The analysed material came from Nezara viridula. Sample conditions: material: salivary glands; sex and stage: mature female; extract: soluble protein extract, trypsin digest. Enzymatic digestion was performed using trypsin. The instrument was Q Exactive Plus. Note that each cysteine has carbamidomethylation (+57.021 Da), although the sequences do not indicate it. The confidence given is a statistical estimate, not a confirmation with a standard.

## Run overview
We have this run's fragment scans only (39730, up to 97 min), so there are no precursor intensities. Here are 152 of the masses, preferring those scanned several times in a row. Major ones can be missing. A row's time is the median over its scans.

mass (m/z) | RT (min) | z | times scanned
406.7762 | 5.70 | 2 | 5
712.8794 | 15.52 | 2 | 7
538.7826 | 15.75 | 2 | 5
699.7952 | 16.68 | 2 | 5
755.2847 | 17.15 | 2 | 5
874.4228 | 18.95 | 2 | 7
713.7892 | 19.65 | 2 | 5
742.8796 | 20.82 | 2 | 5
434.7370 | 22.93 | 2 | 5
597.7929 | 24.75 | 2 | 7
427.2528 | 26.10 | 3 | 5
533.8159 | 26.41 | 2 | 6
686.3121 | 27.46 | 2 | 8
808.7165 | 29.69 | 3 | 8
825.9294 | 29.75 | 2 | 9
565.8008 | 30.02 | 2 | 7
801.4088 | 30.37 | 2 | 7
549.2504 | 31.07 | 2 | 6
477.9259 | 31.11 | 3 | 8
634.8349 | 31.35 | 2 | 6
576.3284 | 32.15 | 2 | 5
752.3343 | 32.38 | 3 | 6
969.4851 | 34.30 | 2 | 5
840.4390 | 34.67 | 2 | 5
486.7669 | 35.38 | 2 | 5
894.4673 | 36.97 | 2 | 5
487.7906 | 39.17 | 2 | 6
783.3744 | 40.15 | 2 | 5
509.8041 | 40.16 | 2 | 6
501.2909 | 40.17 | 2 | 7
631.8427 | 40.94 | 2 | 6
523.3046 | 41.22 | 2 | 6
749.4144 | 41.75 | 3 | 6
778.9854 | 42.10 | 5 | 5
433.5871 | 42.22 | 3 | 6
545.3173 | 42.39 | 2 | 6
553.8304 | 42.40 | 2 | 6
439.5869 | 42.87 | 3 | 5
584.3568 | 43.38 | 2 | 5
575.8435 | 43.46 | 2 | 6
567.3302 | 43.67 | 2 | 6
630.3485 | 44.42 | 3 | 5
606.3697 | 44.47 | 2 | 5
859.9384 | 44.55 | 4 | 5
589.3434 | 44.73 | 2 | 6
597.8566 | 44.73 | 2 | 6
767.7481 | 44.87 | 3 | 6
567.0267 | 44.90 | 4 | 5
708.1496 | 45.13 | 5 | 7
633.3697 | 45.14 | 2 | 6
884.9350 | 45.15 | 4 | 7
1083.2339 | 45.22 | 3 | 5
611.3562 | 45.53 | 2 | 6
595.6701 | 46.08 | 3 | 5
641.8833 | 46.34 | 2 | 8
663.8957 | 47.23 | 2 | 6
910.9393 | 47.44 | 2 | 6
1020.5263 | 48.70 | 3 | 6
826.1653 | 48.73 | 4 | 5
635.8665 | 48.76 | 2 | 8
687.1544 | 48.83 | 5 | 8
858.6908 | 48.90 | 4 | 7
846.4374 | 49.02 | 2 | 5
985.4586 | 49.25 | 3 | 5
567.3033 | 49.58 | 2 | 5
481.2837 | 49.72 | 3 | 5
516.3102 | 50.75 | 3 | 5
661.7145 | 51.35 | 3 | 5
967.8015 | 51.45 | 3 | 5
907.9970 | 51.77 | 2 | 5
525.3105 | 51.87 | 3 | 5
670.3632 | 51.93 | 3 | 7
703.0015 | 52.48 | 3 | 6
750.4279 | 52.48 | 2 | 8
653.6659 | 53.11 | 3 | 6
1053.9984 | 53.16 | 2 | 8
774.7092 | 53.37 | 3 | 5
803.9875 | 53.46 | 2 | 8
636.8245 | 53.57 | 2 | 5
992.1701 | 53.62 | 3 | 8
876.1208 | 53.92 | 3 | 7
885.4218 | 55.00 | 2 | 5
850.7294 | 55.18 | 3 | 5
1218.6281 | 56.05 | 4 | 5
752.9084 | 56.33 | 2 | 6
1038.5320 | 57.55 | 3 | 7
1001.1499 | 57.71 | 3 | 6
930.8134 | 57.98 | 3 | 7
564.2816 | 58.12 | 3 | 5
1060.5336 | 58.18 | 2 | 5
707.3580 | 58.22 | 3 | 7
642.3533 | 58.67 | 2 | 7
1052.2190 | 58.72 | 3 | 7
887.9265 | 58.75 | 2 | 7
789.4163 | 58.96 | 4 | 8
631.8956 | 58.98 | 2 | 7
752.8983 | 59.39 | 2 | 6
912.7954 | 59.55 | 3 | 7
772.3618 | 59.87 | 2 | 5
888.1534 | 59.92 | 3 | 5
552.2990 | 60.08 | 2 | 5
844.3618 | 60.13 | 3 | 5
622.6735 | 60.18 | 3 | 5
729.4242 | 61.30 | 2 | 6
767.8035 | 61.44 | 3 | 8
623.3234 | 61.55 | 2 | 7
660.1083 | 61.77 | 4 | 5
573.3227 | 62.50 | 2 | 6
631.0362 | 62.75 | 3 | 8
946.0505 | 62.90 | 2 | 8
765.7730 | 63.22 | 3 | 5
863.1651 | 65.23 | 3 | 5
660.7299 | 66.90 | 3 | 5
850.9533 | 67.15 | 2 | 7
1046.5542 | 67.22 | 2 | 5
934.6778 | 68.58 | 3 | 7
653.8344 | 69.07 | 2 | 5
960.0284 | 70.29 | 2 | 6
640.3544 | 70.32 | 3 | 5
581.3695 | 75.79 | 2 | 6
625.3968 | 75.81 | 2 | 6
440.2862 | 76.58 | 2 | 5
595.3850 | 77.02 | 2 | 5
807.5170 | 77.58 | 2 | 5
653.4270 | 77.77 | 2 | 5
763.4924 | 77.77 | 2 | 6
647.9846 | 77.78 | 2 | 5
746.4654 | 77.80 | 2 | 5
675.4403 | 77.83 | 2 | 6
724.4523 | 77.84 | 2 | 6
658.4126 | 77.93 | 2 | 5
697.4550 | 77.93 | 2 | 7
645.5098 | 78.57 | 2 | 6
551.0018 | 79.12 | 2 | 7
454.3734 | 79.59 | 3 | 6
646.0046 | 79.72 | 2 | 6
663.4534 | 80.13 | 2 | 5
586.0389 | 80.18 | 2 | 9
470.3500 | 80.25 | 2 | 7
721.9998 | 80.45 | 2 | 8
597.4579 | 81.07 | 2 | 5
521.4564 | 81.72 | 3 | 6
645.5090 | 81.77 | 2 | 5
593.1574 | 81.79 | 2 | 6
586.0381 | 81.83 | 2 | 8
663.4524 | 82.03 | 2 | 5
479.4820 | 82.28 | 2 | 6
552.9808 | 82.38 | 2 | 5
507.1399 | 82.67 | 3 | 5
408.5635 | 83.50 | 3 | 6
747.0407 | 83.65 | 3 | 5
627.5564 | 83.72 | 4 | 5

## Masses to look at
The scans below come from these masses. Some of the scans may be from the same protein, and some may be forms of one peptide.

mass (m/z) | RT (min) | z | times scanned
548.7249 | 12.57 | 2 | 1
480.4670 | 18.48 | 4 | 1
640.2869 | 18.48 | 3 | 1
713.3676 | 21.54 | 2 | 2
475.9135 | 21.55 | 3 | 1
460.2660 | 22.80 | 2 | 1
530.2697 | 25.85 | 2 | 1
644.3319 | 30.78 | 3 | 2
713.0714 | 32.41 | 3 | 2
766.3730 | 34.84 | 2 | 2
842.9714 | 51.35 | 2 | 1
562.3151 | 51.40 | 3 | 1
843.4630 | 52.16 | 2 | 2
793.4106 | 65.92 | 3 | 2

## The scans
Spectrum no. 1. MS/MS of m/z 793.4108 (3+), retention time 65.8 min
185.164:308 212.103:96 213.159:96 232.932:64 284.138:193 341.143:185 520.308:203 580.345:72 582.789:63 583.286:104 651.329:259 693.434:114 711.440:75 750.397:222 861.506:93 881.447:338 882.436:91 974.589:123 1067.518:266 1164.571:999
Explained peaks:
- a2, 185.164
- PN internal, 212.103
- b2, 213.159
- PW internal, 284.138
- PNE internal, 341.143
- b7-18, 580.345
- y9^2, 582.789
- y5, 651.329
- b8-18, 693.434
- b8, 711.440
- y6, 750.397
- y7, 881.447
- y8, 1067.518
- y9, 1164.571
Top hit: IVGGTVALPNEYPWMVMLTMR (good, 90%)
Source protein: Peptidase S1 domain-containing protein (NEZAVI_LOCUS11550, A0A9P0HJT6)

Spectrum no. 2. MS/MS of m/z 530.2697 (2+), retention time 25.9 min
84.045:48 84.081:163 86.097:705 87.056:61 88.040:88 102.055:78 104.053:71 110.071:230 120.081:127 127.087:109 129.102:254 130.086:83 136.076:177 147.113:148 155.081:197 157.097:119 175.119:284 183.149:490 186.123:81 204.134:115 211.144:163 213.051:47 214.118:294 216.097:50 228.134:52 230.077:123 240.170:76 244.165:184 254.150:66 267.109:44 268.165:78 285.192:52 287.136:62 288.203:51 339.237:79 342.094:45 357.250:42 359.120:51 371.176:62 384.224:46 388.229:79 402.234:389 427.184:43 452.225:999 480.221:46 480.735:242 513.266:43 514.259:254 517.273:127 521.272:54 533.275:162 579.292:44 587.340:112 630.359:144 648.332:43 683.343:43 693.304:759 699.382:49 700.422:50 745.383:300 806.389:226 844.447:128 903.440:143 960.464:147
Explained peaks:
- Imm-K-17, 84.081
- Imm-L/I, 86.097
- Imm-M, 104.053
- GP-28 internal, 127.087
- a2, 129.102
- y1-17, 130.086
- y1, 147.113
- GP internal, 155.081
- b2, 157.097
- PL-28 internal, 183.149
- y2-18, 186.123
- y2, 204.134
- PL internal, 211.144
- b3, 254.150
- GPL internal, 268.165
- PLC internal, 371.176
- y4-18, 384.224
- y4, 402.234
- y8^2, 452.225
- y9^2, 480.735
- y5, 533.275
- y6, 693.304
- y7, 806.389
- y8, 903.440
- y9, 960.464
Top hit: VGPLCMPTGK (fair, 70%) or VGPICMPTGK (speculative, 30%)
Mass alone cannot separate the I and L versions.
Source protein: Peptidase S1 domain-containing protein (NEZAVI_LOCUS11550, A0A9P0HJT6)

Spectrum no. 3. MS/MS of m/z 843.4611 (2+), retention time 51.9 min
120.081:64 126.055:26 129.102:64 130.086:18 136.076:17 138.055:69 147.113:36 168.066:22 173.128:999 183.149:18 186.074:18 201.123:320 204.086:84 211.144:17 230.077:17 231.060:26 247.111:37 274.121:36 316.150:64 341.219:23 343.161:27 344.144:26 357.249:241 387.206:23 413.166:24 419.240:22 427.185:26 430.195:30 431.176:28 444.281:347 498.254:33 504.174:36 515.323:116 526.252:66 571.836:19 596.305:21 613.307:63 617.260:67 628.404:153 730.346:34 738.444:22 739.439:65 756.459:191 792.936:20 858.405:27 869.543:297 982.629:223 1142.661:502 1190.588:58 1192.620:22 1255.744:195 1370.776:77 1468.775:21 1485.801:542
Explained peaks:
- y1-18, 129.102
- y1-17, 130.086
- y1, 147.113
- a2, 173.128
- PL-28 internal, 183.149
- b2, 201.123
- PL internal, 211.144
- N[Deamidated]D internal, 231.060
- IC internal, 274.121
- b3, 316.150
- N[Deamidated]DI internal, 344.144
- y3, 357.249
- ICL internal, 387.206
- b4-18, 413.166
- b4, 431.176
- y4, 444.281
- N[Deamidated]DIC internal, 504.174
- y5, 515.323
- b5-18, 526.252
- y10^2, 571.836
- y6, 628.404
- y7-18, 738.444
- y7-17, 739.439
- y7, 756.459
- y14^2, 792.936
- y8, 869.543
- y9, 982.629
- y10, 1142.661
- y11, 1255.744
- y12, 1370.776
- y13-17, 1468.775
- y13, 1485.801
Top hit: TVN[Deamidated]DICLLQLASPLK (firm, 99%)
Source protein: Peptidase S1 domain-containing protein (NEZAVI_LOCUS11550, A0A9P0HJT6)

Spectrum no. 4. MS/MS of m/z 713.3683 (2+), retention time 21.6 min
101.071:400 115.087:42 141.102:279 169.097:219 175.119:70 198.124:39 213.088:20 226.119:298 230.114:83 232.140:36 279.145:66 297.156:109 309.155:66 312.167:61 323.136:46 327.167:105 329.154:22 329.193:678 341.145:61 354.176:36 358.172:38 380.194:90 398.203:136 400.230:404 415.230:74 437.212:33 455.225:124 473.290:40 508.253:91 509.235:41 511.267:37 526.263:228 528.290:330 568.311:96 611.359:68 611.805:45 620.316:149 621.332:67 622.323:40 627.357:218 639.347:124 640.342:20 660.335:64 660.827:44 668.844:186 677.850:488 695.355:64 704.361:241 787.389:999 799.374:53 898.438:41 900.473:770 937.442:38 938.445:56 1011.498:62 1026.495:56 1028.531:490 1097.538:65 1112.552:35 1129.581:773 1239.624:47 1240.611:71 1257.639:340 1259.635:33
Explained peaks:
- Imm-Q, 101.071
- a2, 141.102
- b2, 169.097
- y1, 175.119
- PQ-28 internal, 198.124
- PQ internal, 226.119
- QT internal, 230.114
- y2, 232.140
- b3-18, 279.145
- b3, 297.156
- PQT-18 internal, 309.155
- y3-17, 312.167
- PQT internal, 327.167
- y3, 329.193
- QAPG internal, 354.176
- QTQ internal, 358.172
- b4-18, 380.194
- b4, 398.203
- y4, 400.230
- PQTQ internal, 455.225
- b5-18, 508.253
- b5-17, 509.235
- y5-17, 511.267
- b5, 526.263
- y5, 528.290
- PQTQI internal, 568.311
- y11-18^2, 620.316
- b6-18, 621.332
- b6-17, 622.323
- y6, 627.357
- b6, 639.347
- y12-18^2, 668.844
- y12^2, 677.850
- p-18^2, 704.361
- y7, 787.389
- b7, 799.374
- b8, 898.438
- y8, 900.473
- y9-17, 1011.498
- b9, 1026.495
- y9, 1028.531
- b10, 1097.538
- y10-17, 1112.552
- y10, 1129.581
- y11-18, 1239.624
- y11-17, 1240.611
- y11, 1257.639
Top hit: APQTQICVQAPGR (firm, 99%)
Source protein: Peptidase S1 domain-containing protein (NEZAVI_LOCUS11550, A0A9P0HJT6)

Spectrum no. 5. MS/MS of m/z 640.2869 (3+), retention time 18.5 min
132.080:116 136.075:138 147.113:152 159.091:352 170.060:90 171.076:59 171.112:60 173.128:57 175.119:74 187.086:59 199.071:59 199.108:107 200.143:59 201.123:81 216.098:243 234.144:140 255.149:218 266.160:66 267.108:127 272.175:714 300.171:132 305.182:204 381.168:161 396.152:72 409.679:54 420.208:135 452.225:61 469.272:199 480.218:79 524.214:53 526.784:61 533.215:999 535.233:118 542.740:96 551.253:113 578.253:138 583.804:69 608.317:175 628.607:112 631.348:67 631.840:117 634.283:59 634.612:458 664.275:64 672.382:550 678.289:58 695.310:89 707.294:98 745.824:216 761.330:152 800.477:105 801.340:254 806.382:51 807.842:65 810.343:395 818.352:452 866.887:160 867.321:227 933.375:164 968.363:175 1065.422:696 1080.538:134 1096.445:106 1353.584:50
Explained peaks:
- Imm-Y, 136.075
- y1, 147.113
- Imm-W, 159.091
- y2, 234.144
- EH internal, 267.108
- a2, 272.175
- b2, 300.171
- y3, 305.182
- y7^2, 381.168
- EHE internal, 396.152
- y8^2, 409.679
- y4, 420.208
- y5, 535.233
- b8-17^2, 542.740
- b8^2, 551.253
- p-18^3, 634.283
- p-17^3, 634.612
- y6, 664.275
- b5, 695.310
- y13^2, 745.824
- y7, 761.330
- b6-17, 806.382
- b13^2, 807.842
- y14^2, 810.343
- y8, 818.352
- y15^2, 866.887
- y9, 933.375
- y10, 1096.445
- y12, 1353.584
Top hit: WIEHEKYDGPEDDASK (firm, 99%)
Source protein: Peptidase S1 domain-containing protein (NEZAVI_LOCUS11550, A0A9P0HJT6)

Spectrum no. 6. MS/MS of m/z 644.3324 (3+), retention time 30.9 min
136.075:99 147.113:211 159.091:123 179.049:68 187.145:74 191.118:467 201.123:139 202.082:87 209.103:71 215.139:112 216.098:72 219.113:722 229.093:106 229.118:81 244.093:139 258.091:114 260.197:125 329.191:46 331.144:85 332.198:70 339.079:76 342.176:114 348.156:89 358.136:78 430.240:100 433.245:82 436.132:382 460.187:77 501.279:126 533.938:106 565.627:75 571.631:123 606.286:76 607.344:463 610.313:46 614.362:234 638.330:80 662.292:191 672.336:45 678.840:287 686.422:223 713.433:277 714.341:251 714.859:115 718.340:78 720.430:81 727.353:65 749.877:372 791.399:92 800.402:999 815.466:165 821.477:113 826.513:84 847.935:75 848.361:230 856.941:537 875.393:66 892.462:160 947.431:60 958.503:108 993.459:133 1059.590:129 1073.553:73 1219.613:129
Explained peaks:
- Imm-Y, 136.075
- y1, 147.113
- IT-28 internal, 187.145
- a2, 191.118
- AH internal, 209.103
- IT internal, 215.139
- b2, 219.113
- y2, 260.197
- b3, 332.198
- PSY internal, 348.156
- b4, 433.245
- y14^3, 533.938
- y15^3, 571.631
- b11^2, 606.286
- y5, 607.344
- y10^2, 610.313
- p-18^3, 638.330
- y11^2, 678.840
- y6, 720.430
- y13^2, 749.877
- y14-18^2, 791.399
- y14^2, 800.402
- y7, 821.477
- y15-18^2, 847.935
- y15^2, 856.941
- y16^2, 892.462
- y9, 1059.590
- y10, 1219.613
Top hit: FAITAAHCTHTLPSYLK (firm, 99%)
Source protein: Peptidase S1 domain-containing protein (NEZAVI_LOCUS11550, A0A9P0HJT6)

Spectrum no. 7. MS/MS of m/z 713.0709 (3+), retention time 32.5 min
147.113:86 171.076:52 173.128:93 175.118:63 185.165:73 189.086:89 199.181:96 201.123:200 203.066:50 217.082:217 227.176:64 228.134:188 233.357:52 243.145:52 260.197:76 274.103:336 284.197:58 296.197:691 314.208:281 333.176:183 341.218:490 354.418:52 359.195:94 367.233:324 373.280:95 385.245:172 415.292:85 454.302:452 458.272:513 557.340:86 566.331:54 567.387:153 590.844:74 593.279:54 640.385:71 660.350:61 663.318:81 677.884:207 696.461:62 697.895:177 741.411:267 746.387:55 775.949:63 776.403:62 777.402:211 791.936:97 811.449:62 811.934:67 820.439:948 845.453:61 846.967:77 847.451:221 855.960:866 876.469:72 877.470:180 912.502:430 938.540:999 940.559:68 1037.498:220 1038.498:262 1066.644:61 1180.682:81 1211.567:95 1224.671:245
Explained peaks:
- TS-18 internal, 171.076
- a2, 173.128
- y1, 175.118
- TS internal, 189.086
- II-28 internal, 199.181
- b2, 201.123
- SD internal, 203.066
- II internal, 227.176
- QV internal, 228.134
- NK internal, 243.145
- b3-18, 296.197
- b3, 314.208
- SIIA internal, 385.245
- y4, 458.272
- y5, 557.340
- y11^2, 590.844
- y12^2, 640.385
- y13^2, 697.895
- b15^2, 741.411
- y15^2, 791.936
- y16-18^2, 811.449
- y16-17^2, 811.934
- y16^2, 820.439
- y17-18^2, 846.967
- y17-17^2, 847.451
- y17^2, 855.960
- y18^2, 912.502
- y9, 938.540
- y10, 1066.644
- y11, 1180.682
Top hit: LSIIAGTSDVNKPGQVVPVSR (firm, 99%)
Source protein: Peptidase S1 domain-containing protein (NEZAVI_LOCUS11550, A0A9P0HJT6)

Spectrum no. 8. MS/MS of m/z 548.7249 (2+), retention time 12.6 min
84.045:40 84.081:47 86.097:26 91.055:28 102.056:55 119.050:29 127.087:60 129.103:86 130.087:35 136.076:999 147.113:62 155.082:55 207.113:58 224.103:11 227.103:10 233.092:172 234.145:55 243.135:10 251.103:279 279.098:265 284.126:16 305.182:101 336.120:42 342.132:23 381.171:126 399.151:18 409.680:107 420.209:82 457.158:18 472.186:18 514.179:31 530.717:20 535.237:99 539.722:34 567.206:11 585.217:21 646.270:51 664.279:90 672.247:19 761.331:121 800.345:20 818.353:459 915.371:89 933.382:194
Relative to scan 5, the neutral mass is about 822.40 Da lighter. Shared peaks include that scan's y4, y5, y6, y7, y7^2, y8, y8^2 and y9.
Explained peaks:
- Imm-E-18, 84.045
- Imm-K-17, 84.081
- Imm-E, 102.056
- GP-28 internal, 127.087
- y1-18, 129.103
- y1-17, 130.087
- Imm-Y, 136.076
- y1, 147.113
- GP internal, 155.082
- PE internal, 227.103
- y2, 234.145
- a2, 251.103
- b2, 279.098
- GPE internal, 284.126
- y3, 305.182
- b3, 336.120
- PED internal, 342.132
- y7^2, 381.171
- DGPE internal, 399.151
- y8^2, 409.680
- y4, 420.209
- PEDD internal, 457.158
- y5, 535.237
- p-18^2, 539.722
- y6-18, 646.270
- y6, 664.279
- y7, 761.331
- y8-18, 800.345
- y8, 818.353
- y9-18, 915.371
- y9, 933.382
Top hit: YDGPEDDASK (firm, 99%)
Source protein: Peptidase S1 domain-containing protein (NEZAVI_LOCUS11550, A0A9P0HJT6)

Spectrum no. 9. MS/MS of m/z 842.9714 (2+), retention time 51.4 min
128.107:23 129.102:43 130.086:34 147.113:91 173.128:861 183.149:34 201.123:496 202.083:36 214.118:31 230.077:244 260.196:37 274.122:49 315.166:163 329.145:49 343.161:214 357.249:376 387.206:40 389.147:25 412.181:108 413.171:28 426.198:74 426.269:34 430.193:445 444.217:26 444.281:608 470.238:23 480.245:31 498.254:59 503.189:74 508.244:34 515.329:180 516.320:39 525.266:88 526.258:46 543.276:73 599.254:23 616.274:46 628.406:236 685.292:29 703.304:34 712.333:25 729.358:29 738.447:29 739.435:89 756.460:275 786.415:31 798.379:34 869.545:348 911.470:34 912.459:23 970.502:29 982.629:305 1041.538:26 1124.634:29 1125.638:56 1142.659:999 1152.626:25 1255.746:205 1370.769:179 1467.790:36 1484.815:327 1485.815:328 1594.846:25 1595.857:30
Relative to scan 3, the neutral mass is about 0.98 Da lighter. Shared peaks include that scan's y4, y6, y7, y8, y9, y10, y11 and y12. Shifted by that mass: scan 3's b3 to 315.166, b4 to 430.193, y13 to 1484.815.
Explained peaks:
- y1-18, 129.102
- y1-17, 130.086
- y1, 147.113
- a2, 173.128
- b2, 201.123
- ND-28 internal, 202.083
- VN internal, 214.118
- ND internal, 230.077
- y2, 260.196
- IC internal, 274.122
- b3, 315.166
- VND internal, 329.145
- NDI internal, 343.161
- y3, 357.249
- ICL internal, 387.206
- DIC internal, 389.147
- b4-18, 412.181
- y4-18, 426.269
- b4, 430.193
- y4, 444.281
- NDIC internal, 503.189
- b5-18, 525.266
- b5, 543.276
- y6, 628.406
- b6-18, 685.292
- b6, 703.304
- y7-18, 738.447
- y7-17, 739.435
- y7, 756.460
- b7-18, 798.379
- y8, 869.545
- b8-18, 911.470
- y9, 982.629
- y10-17, 1125.638
- y10, 1142.659
- y11, 1255.746
- y12, 1370.769
- y13-17, 1467.790
- y13, 1484.815
- y13 13C, 1485.815
Top hit: TVNDICLLQLASPLK (firm, 99%)
Source protein: Peptidase S1 domain-containing protein (NEZAVI_LOCUS11550, A0A9P0HJT6)

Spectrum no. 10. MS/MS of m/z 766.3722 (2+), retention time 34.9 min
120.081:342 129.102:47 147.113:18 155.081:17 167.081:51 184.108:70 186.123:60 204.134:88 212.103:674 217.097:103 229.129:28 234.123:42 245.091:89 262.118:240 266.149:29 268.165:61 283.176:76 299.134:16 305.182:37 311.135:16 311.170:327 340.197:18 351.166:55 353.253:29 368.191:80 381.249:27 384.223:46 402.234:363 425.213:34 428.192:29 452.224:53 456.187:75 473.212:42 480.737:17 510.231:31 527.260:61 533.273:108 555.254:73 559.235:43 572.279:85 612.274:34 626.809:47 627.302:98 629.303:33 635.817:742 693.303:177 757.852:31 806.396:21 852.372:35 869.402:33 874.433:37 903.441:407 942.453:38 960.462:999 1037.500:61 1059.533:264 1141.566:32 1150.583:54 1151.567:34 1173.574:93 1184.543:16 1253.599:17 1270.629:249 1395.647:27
Explained peaks:
- Imm-F, 120.081
- y1-18, 129.102
- y1, 147.113
- NP-28 internal, 184.108
- y2-18, 186.123
- y2, 204.134
- NP internal, 212.103
- a2, 234.123
- b2-17, 245.091
- b2, 262.118
- y3, 305.182
- PNV internal, 311.170
- PNVG internal, 368.191
- y4-18, 384.223
- y4, 402.234
- NPNV internal, 425.213
- GPIC internal, 428.192
- y8^2, 452.224
- b4-17, 456.187
- b4, 473.212
- y9^2, 480.737
- y5, 533.273
- b5-17, 555.254
- b5, 572.279
- b6-17, 612.274
- y12-18^2, 626.809
- y12-17^2, 627.302
- b6, 629.303
- y12^2, 635.817
- y6, 693.303
- p-17^2, 757.852
- y8, 903.441
- y9-18, 942.453
- y9, 960.462
- y10, 1059.533
- y11, 1173.574
- y12-17, 1253.599
- y12, 1270.629
Top hit: FNPNVGPICMPTGK (good, 90%) or FNPNVGPLCMPTGK (speculative, 5%)
Mass alone cannot separate the I and L versions.
Source protein: Peptidase S1 domain-containing protein (NEZAVI_LOCUS11550, A0A9P0HJT6)
Likely interfering peptide: GPLIIYGQDQGLTR/2 at m/z 765.92, with b2 155.081, b3 268.165, b4 381.249, y8 874.433, y9 1037.500, y10 1150.583

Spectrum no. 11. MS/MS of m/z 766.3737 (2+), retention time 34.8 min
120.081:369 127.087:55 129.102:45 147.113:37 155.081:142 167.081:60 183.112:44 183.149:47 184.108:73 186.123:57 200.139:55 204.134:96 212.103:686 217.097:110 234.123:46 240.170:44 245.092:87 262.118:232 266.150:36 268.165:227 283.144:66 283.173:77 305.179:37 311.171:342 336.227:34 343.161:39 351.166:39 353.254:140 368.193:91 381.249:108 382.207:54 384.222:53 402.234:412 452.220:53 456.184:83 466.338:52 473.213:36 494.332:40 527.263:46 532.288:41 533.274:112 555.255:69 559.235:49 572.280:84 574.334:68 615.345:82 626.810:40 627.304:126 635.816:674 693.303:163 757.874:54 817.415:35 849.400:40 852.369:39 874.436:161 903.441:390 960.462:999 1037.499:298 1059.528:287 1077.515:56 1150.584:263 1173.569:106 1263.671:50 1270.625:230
Same precursor as scan 10 and at about the same time. The peaks in common include scan 10's y6, y8, y8^2, y9, y10, y11, y12 and y12^2.
Explained peaks:
- Imm-F, 120.081
- y1-18, 129.102
- y1, 147.113
- NP-28 internal, 184.108
- y2-18, 186.123
- y2, 204.134
- NP internal, 212.103
- a2, 234.123
- b2-17, 245.092
- b2, 262.118
- y3, 305.179
- PNV internal, 311.171
- PNVG internal, 368.193
- y4-18, 384.222
- y4, 402.234
- y8^2, 452.220
- b4-17, 456.184
- b4, 473.213
- y5, 533.274
- b5-17, 555.255
- b5, 572.280
- y12-18^2, 626.810
- y12-17^2, 627.304
- y12^2, 635.816
- y6, 693.303
- y8, 903.441
- y9, 960.462
- y10, 1059.528
- y11, 1173.569
- y12, 1270.625
Top hit: FNPNVGPICMPTGK (good, 90%) or FNPNVGPLCMPTGK (speculative, 5%)
Mass alone cannot separate the I and L versions.
Source protein: Peptidase S1 domain-containing protein (NEZAVI_LOCUS11550, A0A9P0HJT6)
Likely interfering peptide: GPLIIYGQDQGLTR/2 at m/z 765.92, with b2 155.081, b3 268.165, b4 381.249, b5 494.332, y5 574.334, y7 817.415, y8 874.436, y9 1037.499, y10 1150.584, y11 1263.671

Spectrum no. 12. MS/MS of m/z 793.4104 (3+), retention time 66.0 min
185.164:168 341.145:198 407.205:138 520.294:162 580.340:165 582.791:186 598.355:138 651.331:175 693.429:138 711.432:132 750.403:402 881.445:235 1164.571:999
The same precursor as scan 1 and at about the same time. Shared peaks include that scan's b8, y5, y6, y7, y9 and y9^2.
Explained peaks:
- a2, 185.164
- PNE internal, 341.145
- y3, 407.205
- y4, 520.294
- b7-18, 580.340
- y9^2, 582.791
- b7, 598.355
- y5, 651.331
- b8-18, 693.429
- b8, 711.432
- y6, 750.403
- y7, 881.445
- y9, 1164.571
Top hit: IVGGTVALPNEYPWMVMLTMR (good, 90%)
Source protein: Peptidase S1 domain-containing protein (NEZAVI_LOCUS11550, A0A9P0HJT6)

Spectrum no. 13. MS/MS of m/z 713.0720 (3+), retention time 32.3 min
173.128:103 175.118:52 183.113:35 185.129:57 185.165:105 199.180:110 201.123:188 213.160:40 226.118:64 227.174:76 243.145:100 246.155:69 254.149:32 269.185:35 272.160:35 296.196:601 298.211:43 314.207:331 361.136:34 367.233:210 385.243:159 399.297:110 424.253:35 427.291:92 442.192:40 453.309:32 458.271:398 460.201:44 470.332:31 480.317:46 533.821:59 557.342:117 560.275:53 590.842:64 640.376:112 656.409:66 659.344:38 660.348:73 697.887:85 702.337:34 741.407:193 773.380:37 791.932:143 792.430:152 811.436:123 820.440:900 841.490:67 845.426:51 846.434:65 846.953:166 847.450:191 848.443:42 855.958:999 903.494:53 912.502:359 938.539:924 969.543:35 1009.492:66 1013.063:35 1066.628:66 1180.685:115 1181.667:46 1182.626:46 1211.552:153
The same precursor as scan 7 and at about the same time. The peaks in common include that scan's y11, y11^2, y12^2, y13^2, y15^2, y16^2, y17^2 and y18^2.
Explained peaks:
- a2, 173.128
- y1, 175.118
- b2-18, 183.113
- IA internal, 185.129
- II-28 internal, 199.180
- b2, 201.123
- II internal, 227.174
- NK internal, 243.145
- b3-18, 296.196
- IIA internal, 298.211
- b3, 314.207
- GTSD internal, 361.136
- SIIA internal, 385.243
- a4, 399.297
- QVVP internal, 424.253
- b4, 427.291
- y4, 458.271
- b5-18, 480.317
- y10^2, 533.821
- y5, 557.342
- y11^2, 590.842
- y12^2, 640.376
- y13^2, 697.887
- b15^2, 741.407
- y15^2, 791.932
- y15^2 13C, 792.430
- y16-18^2, 811.436
- y16^2, 820.440
- y8, 841.490
- y17-18^2, 846.953
- y17-17^2, 847.450
- y17^2, 855.958
- y18-18^2, 903.494
- y18^2, 912.502
- y9, 938.539
- y10, 1066.628
- y11, 1180.685
- b12-17, 1182.626
Top hit: LSIIAGTSDVNKPGQVVPVSR (firm, 99%)
Source protein: Peptidase S1 domain-containing protein (NEZAVI_LOCUS11550, A0A9P0HJT6)

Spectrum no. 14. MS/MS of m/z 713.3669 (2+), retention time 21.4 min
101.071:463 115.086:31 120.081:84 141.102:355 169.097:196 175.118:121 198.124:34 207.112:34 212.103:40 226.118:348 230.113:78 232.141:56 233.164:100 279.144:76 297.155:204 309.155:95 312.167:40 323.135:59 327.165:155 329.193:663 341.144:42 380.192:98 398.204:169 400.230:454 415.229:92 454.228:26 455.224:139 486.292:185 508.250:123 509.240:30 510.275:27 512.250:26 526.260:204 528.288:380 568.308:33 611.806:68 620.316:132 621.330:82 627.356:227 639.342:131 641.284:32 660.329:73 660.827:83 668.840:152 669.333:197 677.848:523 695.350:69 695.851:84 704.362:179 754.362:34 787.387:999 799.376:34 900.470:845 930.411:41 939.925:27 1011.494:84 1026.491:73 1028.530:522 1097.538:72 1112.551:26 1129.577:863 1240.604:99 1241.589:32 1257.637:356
The same precursor as scan 4 and at about the same time. The peaks in common include scan 4's y5, y6, y7, y8, y9, y10, y11 and y12^2.
Explained peaks:
- Imm-Q, 101.071
- a2, 141.102
- b2, 169.097
- y1, 175.118
- PQ-28 internal, 198.124
- QT-18 internal, 212.103
- PQ internal, 226.118
- QT internal, 230.113
- y2, 232.141
- b3-18, 279.144
- b3, 297.155
- PQT-18 internal, 309.155
- y3-17, 312.167
- PQT internal, 327.165
- y3, 329.193
- b4-18, 380.192
- b4, 398.204
- y4, 400.230
- PQTQ internal, 455.224
- b5-18, 508.250
- b5, 526.260
- y5, 528.288
- PQTQI internal, 568.308
- y11-18^2, 620.316
- b6-18, 621.330
- y6, 627.356
- b6, 639.342
- y12-18^2, 668.840
- y12-17^2, 669.333
- y12^2, 677.848
- p-18^2, 704.362
- y7, 787.387
- b7, 799.376
- y8, 900.470
- y9-17, 1011.494
- y9, 1028.530
- b10, 1097.538
- y10-17, 1112.551
- y10, 1129.577
- y11-17, 1240.604
- y11, 1257.637
Top hit: APQTQICVQAPGR (firm, 99%)
Source protein: Peptidase S1 domain-containing protein (NEZAVI_LOCUS11550, A0A9P0HJT6)

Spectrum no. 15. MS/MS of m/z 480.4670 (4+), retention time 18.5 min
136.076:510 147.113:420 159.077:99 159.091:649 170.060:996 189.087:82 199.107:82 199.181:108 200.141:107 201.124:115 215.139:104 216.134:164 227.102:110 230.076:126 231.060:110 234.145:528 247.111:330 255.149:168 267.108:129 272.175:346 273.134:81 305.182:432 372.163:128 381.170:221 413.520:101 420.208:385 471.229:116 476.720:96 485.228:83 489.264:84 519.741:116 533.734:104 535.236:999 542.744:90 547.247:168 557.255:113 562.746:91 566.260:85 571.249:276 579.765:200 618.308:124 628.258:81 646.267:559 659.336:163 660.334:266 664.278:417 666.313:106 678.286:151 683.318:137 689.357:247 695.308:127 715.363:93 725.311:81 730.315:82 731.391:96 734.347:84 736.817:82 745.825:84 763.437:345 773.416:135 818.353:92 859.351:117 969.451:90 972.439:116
Same neutral mass as scan 5, in a different charge state and at about the same time. Recurring here: that scan's y2, y3, y4, y5, y6, y7^2, y8 and y13^2.
Explained peaks:
- Imm-Y, 136.076
- y1, 147.113
- AS internal, 159.077
- Imm-W, 159.091
- PE-28 internal, 199.107
- y2-18, 216.134
- PE internal, 227.102
- DD internal, 231.060
- y2, 234.145
- EH internal, 267.108
- a2, 272.175
- y3, 305.182
- y7-18^2, 372.163
- y7^2, 381.170
- y4, 420.208
- b7-17^2, 485.228
- y5, 535.236
- b8-17^2, 542.744
- b9-17^2, 571.249
- b9^2, 579.765
- y6-18, 646.267
- y6, 664.278
- b5, 695.308
- y13-18^2, 736.817
- y13^2, 745.825
- y8, 818.353
- b7-17, 969.451
Top hit: WIEHEKYDGPEDDASK (firm, 99%)
Source protein: Peptidase S1 domain-containing protein (NEZAVI_LOCUS11550, A0A9P0HJT6)

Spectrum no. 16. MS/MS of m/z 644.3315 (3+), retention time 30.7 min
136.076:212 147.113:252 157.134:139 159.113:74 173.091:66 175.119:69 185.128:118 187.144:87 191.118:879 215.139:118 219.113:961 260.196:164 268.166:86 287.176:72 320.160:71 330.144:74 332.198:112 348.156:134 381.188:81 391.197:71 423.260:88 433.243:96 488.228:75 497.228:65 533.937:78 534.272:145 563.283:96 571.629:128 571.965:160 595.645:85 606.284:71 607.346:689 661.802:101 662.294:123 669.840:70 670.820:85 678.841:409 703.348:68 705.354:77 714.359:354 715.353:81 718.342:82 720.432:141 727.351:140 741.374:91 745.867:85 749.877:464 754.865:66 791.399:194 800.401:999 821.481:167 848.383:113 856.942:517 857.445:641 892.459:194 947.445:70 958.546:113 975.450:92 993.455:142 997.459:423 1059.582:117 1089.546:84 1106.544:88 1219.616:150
Same precursor as scan 6 and at about the same time. Recurring here: scan 6's y10, y11^2, y13^2, y14^2, y14^3, y15^2, y15^3 and y16^2.
Explained peaks:
- Imm-Y, 136.076
- y1, 147.113
- AI-28 internal, 157.134
- TA internal, 173.091
- AI internal, 185.128
- IT-28 internal, 187.144
- a2, 191.118
- IT internal, 215.139
- b2, 219.113
- y2, 260.196
- PSY-18 internal, 330.144
- b3, 332.198
- PSY internal, 348.156
- TAAH internal, 381.188
- y3, 423.260
- b4, 433.243
- y14^3, 533.937
- y14^3 13C, 534.272
- y15^3, 571.629
- y15^3 13C, 571.965
- b11^2, 606.284
- y5, 607.346
- y11-18^2, 669.840
- y11^2, 678.841
- y12-18^2, 705.354
- y12^2, 714.359
- y6, 720.432
- b14-18^2, 745.867
- y13^2, 749.877
- b14^2, 754.865
- y14-18^2, 791.399
- y14^2, 800.401
- y7, 821.481
- y15^2, 856.942
- y15^2 13C, 857.445
- y16^2, 892.459
- y9, 1059.582
- y10, 1219.616
Top hit: FAITAAHCTHTLPSYLK (firm, 99%)
Source protein: Peptidase S1 domain-containing protein (NEZAVI_LOCUS11550, A0A9P0HJT6)

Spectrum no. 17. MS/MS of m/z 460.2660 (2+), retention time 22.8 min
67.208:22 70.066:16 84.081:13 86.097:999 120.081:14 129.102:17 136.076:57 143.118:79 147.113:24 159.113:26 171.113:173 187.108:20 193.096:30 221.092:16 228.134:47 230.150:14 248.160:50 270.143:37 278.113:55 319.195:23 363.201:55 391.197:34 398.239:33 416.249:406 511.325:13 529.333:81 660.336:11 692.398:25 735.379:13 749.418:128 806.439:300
Explained peaks:
- Imm-P, 70.066
- Imm-K-17, 84.081
- Imm-L/I, 86.097
- y1-18, 129.102
- Imm-Y, 136.076
- a2, 143.118
- y1, 147.113
- b2, 171.113
- GY-28 internal, 193.096
- GY internal, 221.092
- b3, 228.134
- y2-18, 230.150
- y2, 248.160
- PAT internal, 270.143
- GGY internal, 278.113
- y3, 319.195
- a4, 363.201
- b4, 391.197
- y4-18, 398.239
- y4, 416.249
- y5-18, 511.325
- y5, 529.333
- y6, 692.398
- y7, 749.418
- y8, 806.439
Top hit: LGGYLPATK (firm, 99%)
Source protein: Peptidase S1 domain-containing protein (NEZAVI_LOCUS11550, A0A9P0HJT6)

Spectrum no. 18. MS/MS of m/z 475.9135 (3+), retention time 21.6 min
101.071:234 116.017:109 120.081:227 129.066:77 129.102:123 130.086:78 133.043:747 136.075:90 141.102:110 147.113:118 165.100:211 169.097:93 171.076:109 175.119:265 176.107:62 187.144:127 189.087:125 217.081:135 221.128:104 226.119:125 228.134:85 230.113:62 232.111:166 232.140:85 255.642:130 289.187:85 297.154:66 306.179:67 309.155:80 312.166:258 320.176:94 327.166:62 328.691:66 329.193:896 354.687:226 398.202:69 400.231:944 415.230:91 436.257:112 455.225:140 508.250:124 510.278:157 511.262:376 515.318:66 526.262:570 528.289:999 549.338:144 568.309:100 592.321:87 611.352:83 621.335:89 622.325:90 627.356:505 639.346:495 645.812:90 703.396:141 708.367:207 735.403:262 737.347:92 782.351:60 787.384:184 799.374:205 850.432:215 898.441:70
Same neutral mass as scan 14, in a different charge state and at about the same time. Shared peaks include scan 14's b7, y1, y2, y3, y4, y5, y6 and y7.
Explained peaks:
- Imm-Q, 101.071
- Imm-C(cam), 133.043
- a2, 141.102
- y3^2, 165.100
- b2, 169.097
- y1, 175.119
- PQ internal, 226.119
- VQ internal, 228.134
- QT internal, 230.113
- y2, 232.140
- b3, 297.154
- PQT-18 internal, 309.155
- y3-17, 312.166
- PQT internal, 327.166
- y3, 329.193
- b4, 398.202
- y4, 400.231
- PQTQ internal, 455.225
- b5-18, 508.250
- y5-17, 511.262
- b5, 526.262
- y5, 528.289
- PQTQI internal, 568.309
- a6, 611.352
- b6-18, 621.335
- b6-17, 622.325
- y6, 627.356
- b6, 639.346
- b7-17, 782.351
- y7, 787.384
- b7, 799.374
- b8, 898.441
Top hit: APQTQICVQAPGR (firm, 98%)
Source protein: Peptidase S1 domain-containing protein (NEZAVI_LOCUS11550, A0A9P0HJT6)
Likely interfering peptide: TDGEIFAAK/2 at m/z 476.24, with y1 147.113, b2 217.081, y3 289.187, y4 436.257, y5 549.338, y7 735.403, y8 850.432

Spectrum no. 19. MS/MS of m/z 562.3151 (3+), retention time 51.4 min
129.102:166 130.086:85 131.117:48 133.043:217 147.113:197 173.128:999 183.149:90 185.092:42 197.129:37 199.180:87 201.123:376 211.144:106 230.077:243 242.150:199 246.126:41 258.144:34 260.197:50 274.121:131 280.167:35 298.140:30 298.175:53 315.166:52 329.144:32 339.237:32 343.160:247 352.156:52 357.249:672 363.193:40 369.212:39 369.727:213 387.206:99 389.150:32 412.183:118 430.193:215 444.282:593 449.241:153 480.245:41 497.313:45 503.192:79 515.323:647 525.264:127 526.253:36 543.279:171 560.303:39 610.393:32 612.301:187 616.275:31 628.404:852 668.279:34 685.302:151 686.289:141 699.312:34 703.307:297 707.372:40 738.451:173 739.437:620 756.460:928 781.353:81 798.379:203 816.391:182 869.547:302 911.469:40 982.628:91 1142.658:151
The same neutral mass as scan 9, in a different charge state and at about the same time. Shared peaks include that scan's y2, y3, y4, y6, y7, y8, y9 and y10.
Explained peaks:
- y1-18, 129.102
- y1-17, 130.086
- Imm-C(cam), 133.043
- y1, 147.113
- a2, 173.128
- PL-28 internal, 183.149
- SP internal, 185.092
- b2, 201.123
- PL internal, 211.144
- ND internal, 230.077
- LQ internal, 242.150
- IC-28 internal, 246.126
- y2, 260.197
- IC internal, 274.121
- SPL-18 internal, 280.167
- b3-17, 298.140
- SPL internal, 298.175
- b3, 315.166
- VND internal, 329.144
- y3-18, 339.237
- NDI internal, 343.160
- y3, 357.249
- LASP internal, 369.212
- y7-18^2, 369.727
- ICL internal, 387.206
- DIC internal, 389.150
- b4-18, 412.183
- b4, 430.193
- y4, 444.282
- y5-18, 497.313
- NDIC internal, 503.192
- y5, 515.323
- b5-18, 525.264
- b5-17, 526.253
- b5, 543.279
- y6-18, 610.393
- y6, 628.404
- b6-18, 685.302
- b6, 703.307
- y7-18, 738.451
- y7-17, 739.437
- y7, 756.460
- b7-18, 798.379
- b7, 816.391
- y8, 869.547
- b8-18, 911.469
- y9, 982.628
- y10, 1142.658
Top hit: TVNDICLLQLASPLK (firm, 99%)
Source protein: Peptidase S1 domain-containing protein (NEZAVI_LOCUS11550, A0A9P0HJT6)

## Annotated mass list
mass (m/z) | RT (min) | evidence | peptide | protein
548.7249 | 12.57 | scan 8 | YDGPEDDASK | Peptidase S1 domain-containing protein (A0A9P0HJT6)
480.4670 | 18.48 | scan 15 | WIEHEKYDGPEDDASK | Peptidase S1 domain-containing protein (A0A9P0HJT6)
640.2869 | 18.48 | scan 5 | WIEHEKYDGPEDDASK | Peptidase S1 domain-containing protein (A0A9P0HJT6)
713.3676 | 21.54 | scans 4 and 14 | APQTQICVQAPGR | Peptidase S1 domain-containing protein (A0A9P0HJT6)
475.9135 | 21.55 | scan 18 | APQTQICVQAPGR | Peptidase S1 domain-containing protein (A0A9P0HJT6)
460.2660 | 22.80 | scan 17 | LGGYLPATK | Peptidase S1 domain-containing protein (A0A9P0HJT6)
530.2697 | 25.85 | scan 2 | VGPLCMPTGK (I or L uncertain) | Peptidase S1 domain-containing protein (A0A9P0HJT6)
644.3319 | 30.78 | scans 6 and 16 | FAITAAHCTHTLPSYLK | Peptidase S1 domain-containing protein (A0A9P0HJT6)
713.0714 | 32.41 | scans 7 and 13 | LSIIAGTSDVNKPGQVVPVSR | Peptidase S1 domain-containing protein (A0A9P0HJT6)
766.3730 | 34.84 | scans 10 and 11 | FNPNVGPICMPTGK | Peptidase S1 domain-containing protein (A0A9P0HJT6)
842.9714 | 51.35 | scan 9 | TVNDICLLQLASPLK | Peptidase S1 domain-containing protein (A0A9P0HJT6)
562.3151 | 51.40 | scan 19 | TVNDICLLQLASPLK | Peptidase S1 domain-containing protein (A0A9P0HJT6)
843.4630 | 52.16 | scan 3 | TVN[Deamidated]DICLLQLASPLK | Peptidase S1 domain-containing protein (A0A9P0HJT6)
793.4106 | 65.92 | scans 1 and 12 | IVGGTVALPNEYPWMVMLTMR | Peptidase S1 domain-containing protein (A0A9P0HJT6)

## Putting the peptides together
- Scans 1, 2, 3, 4, 5, 6, 7, 8, 9, 10, 11, 12, 13, 14, 15, 16, 17, 18 and 19: 10 peptides of Peptidase S1 domain-containing protein (NEZAVI_LOCUS11550, A0A9P0HJT6). These scans cover residues 48-68, 84-166, 182-190 and 213-225 of its 513 residues.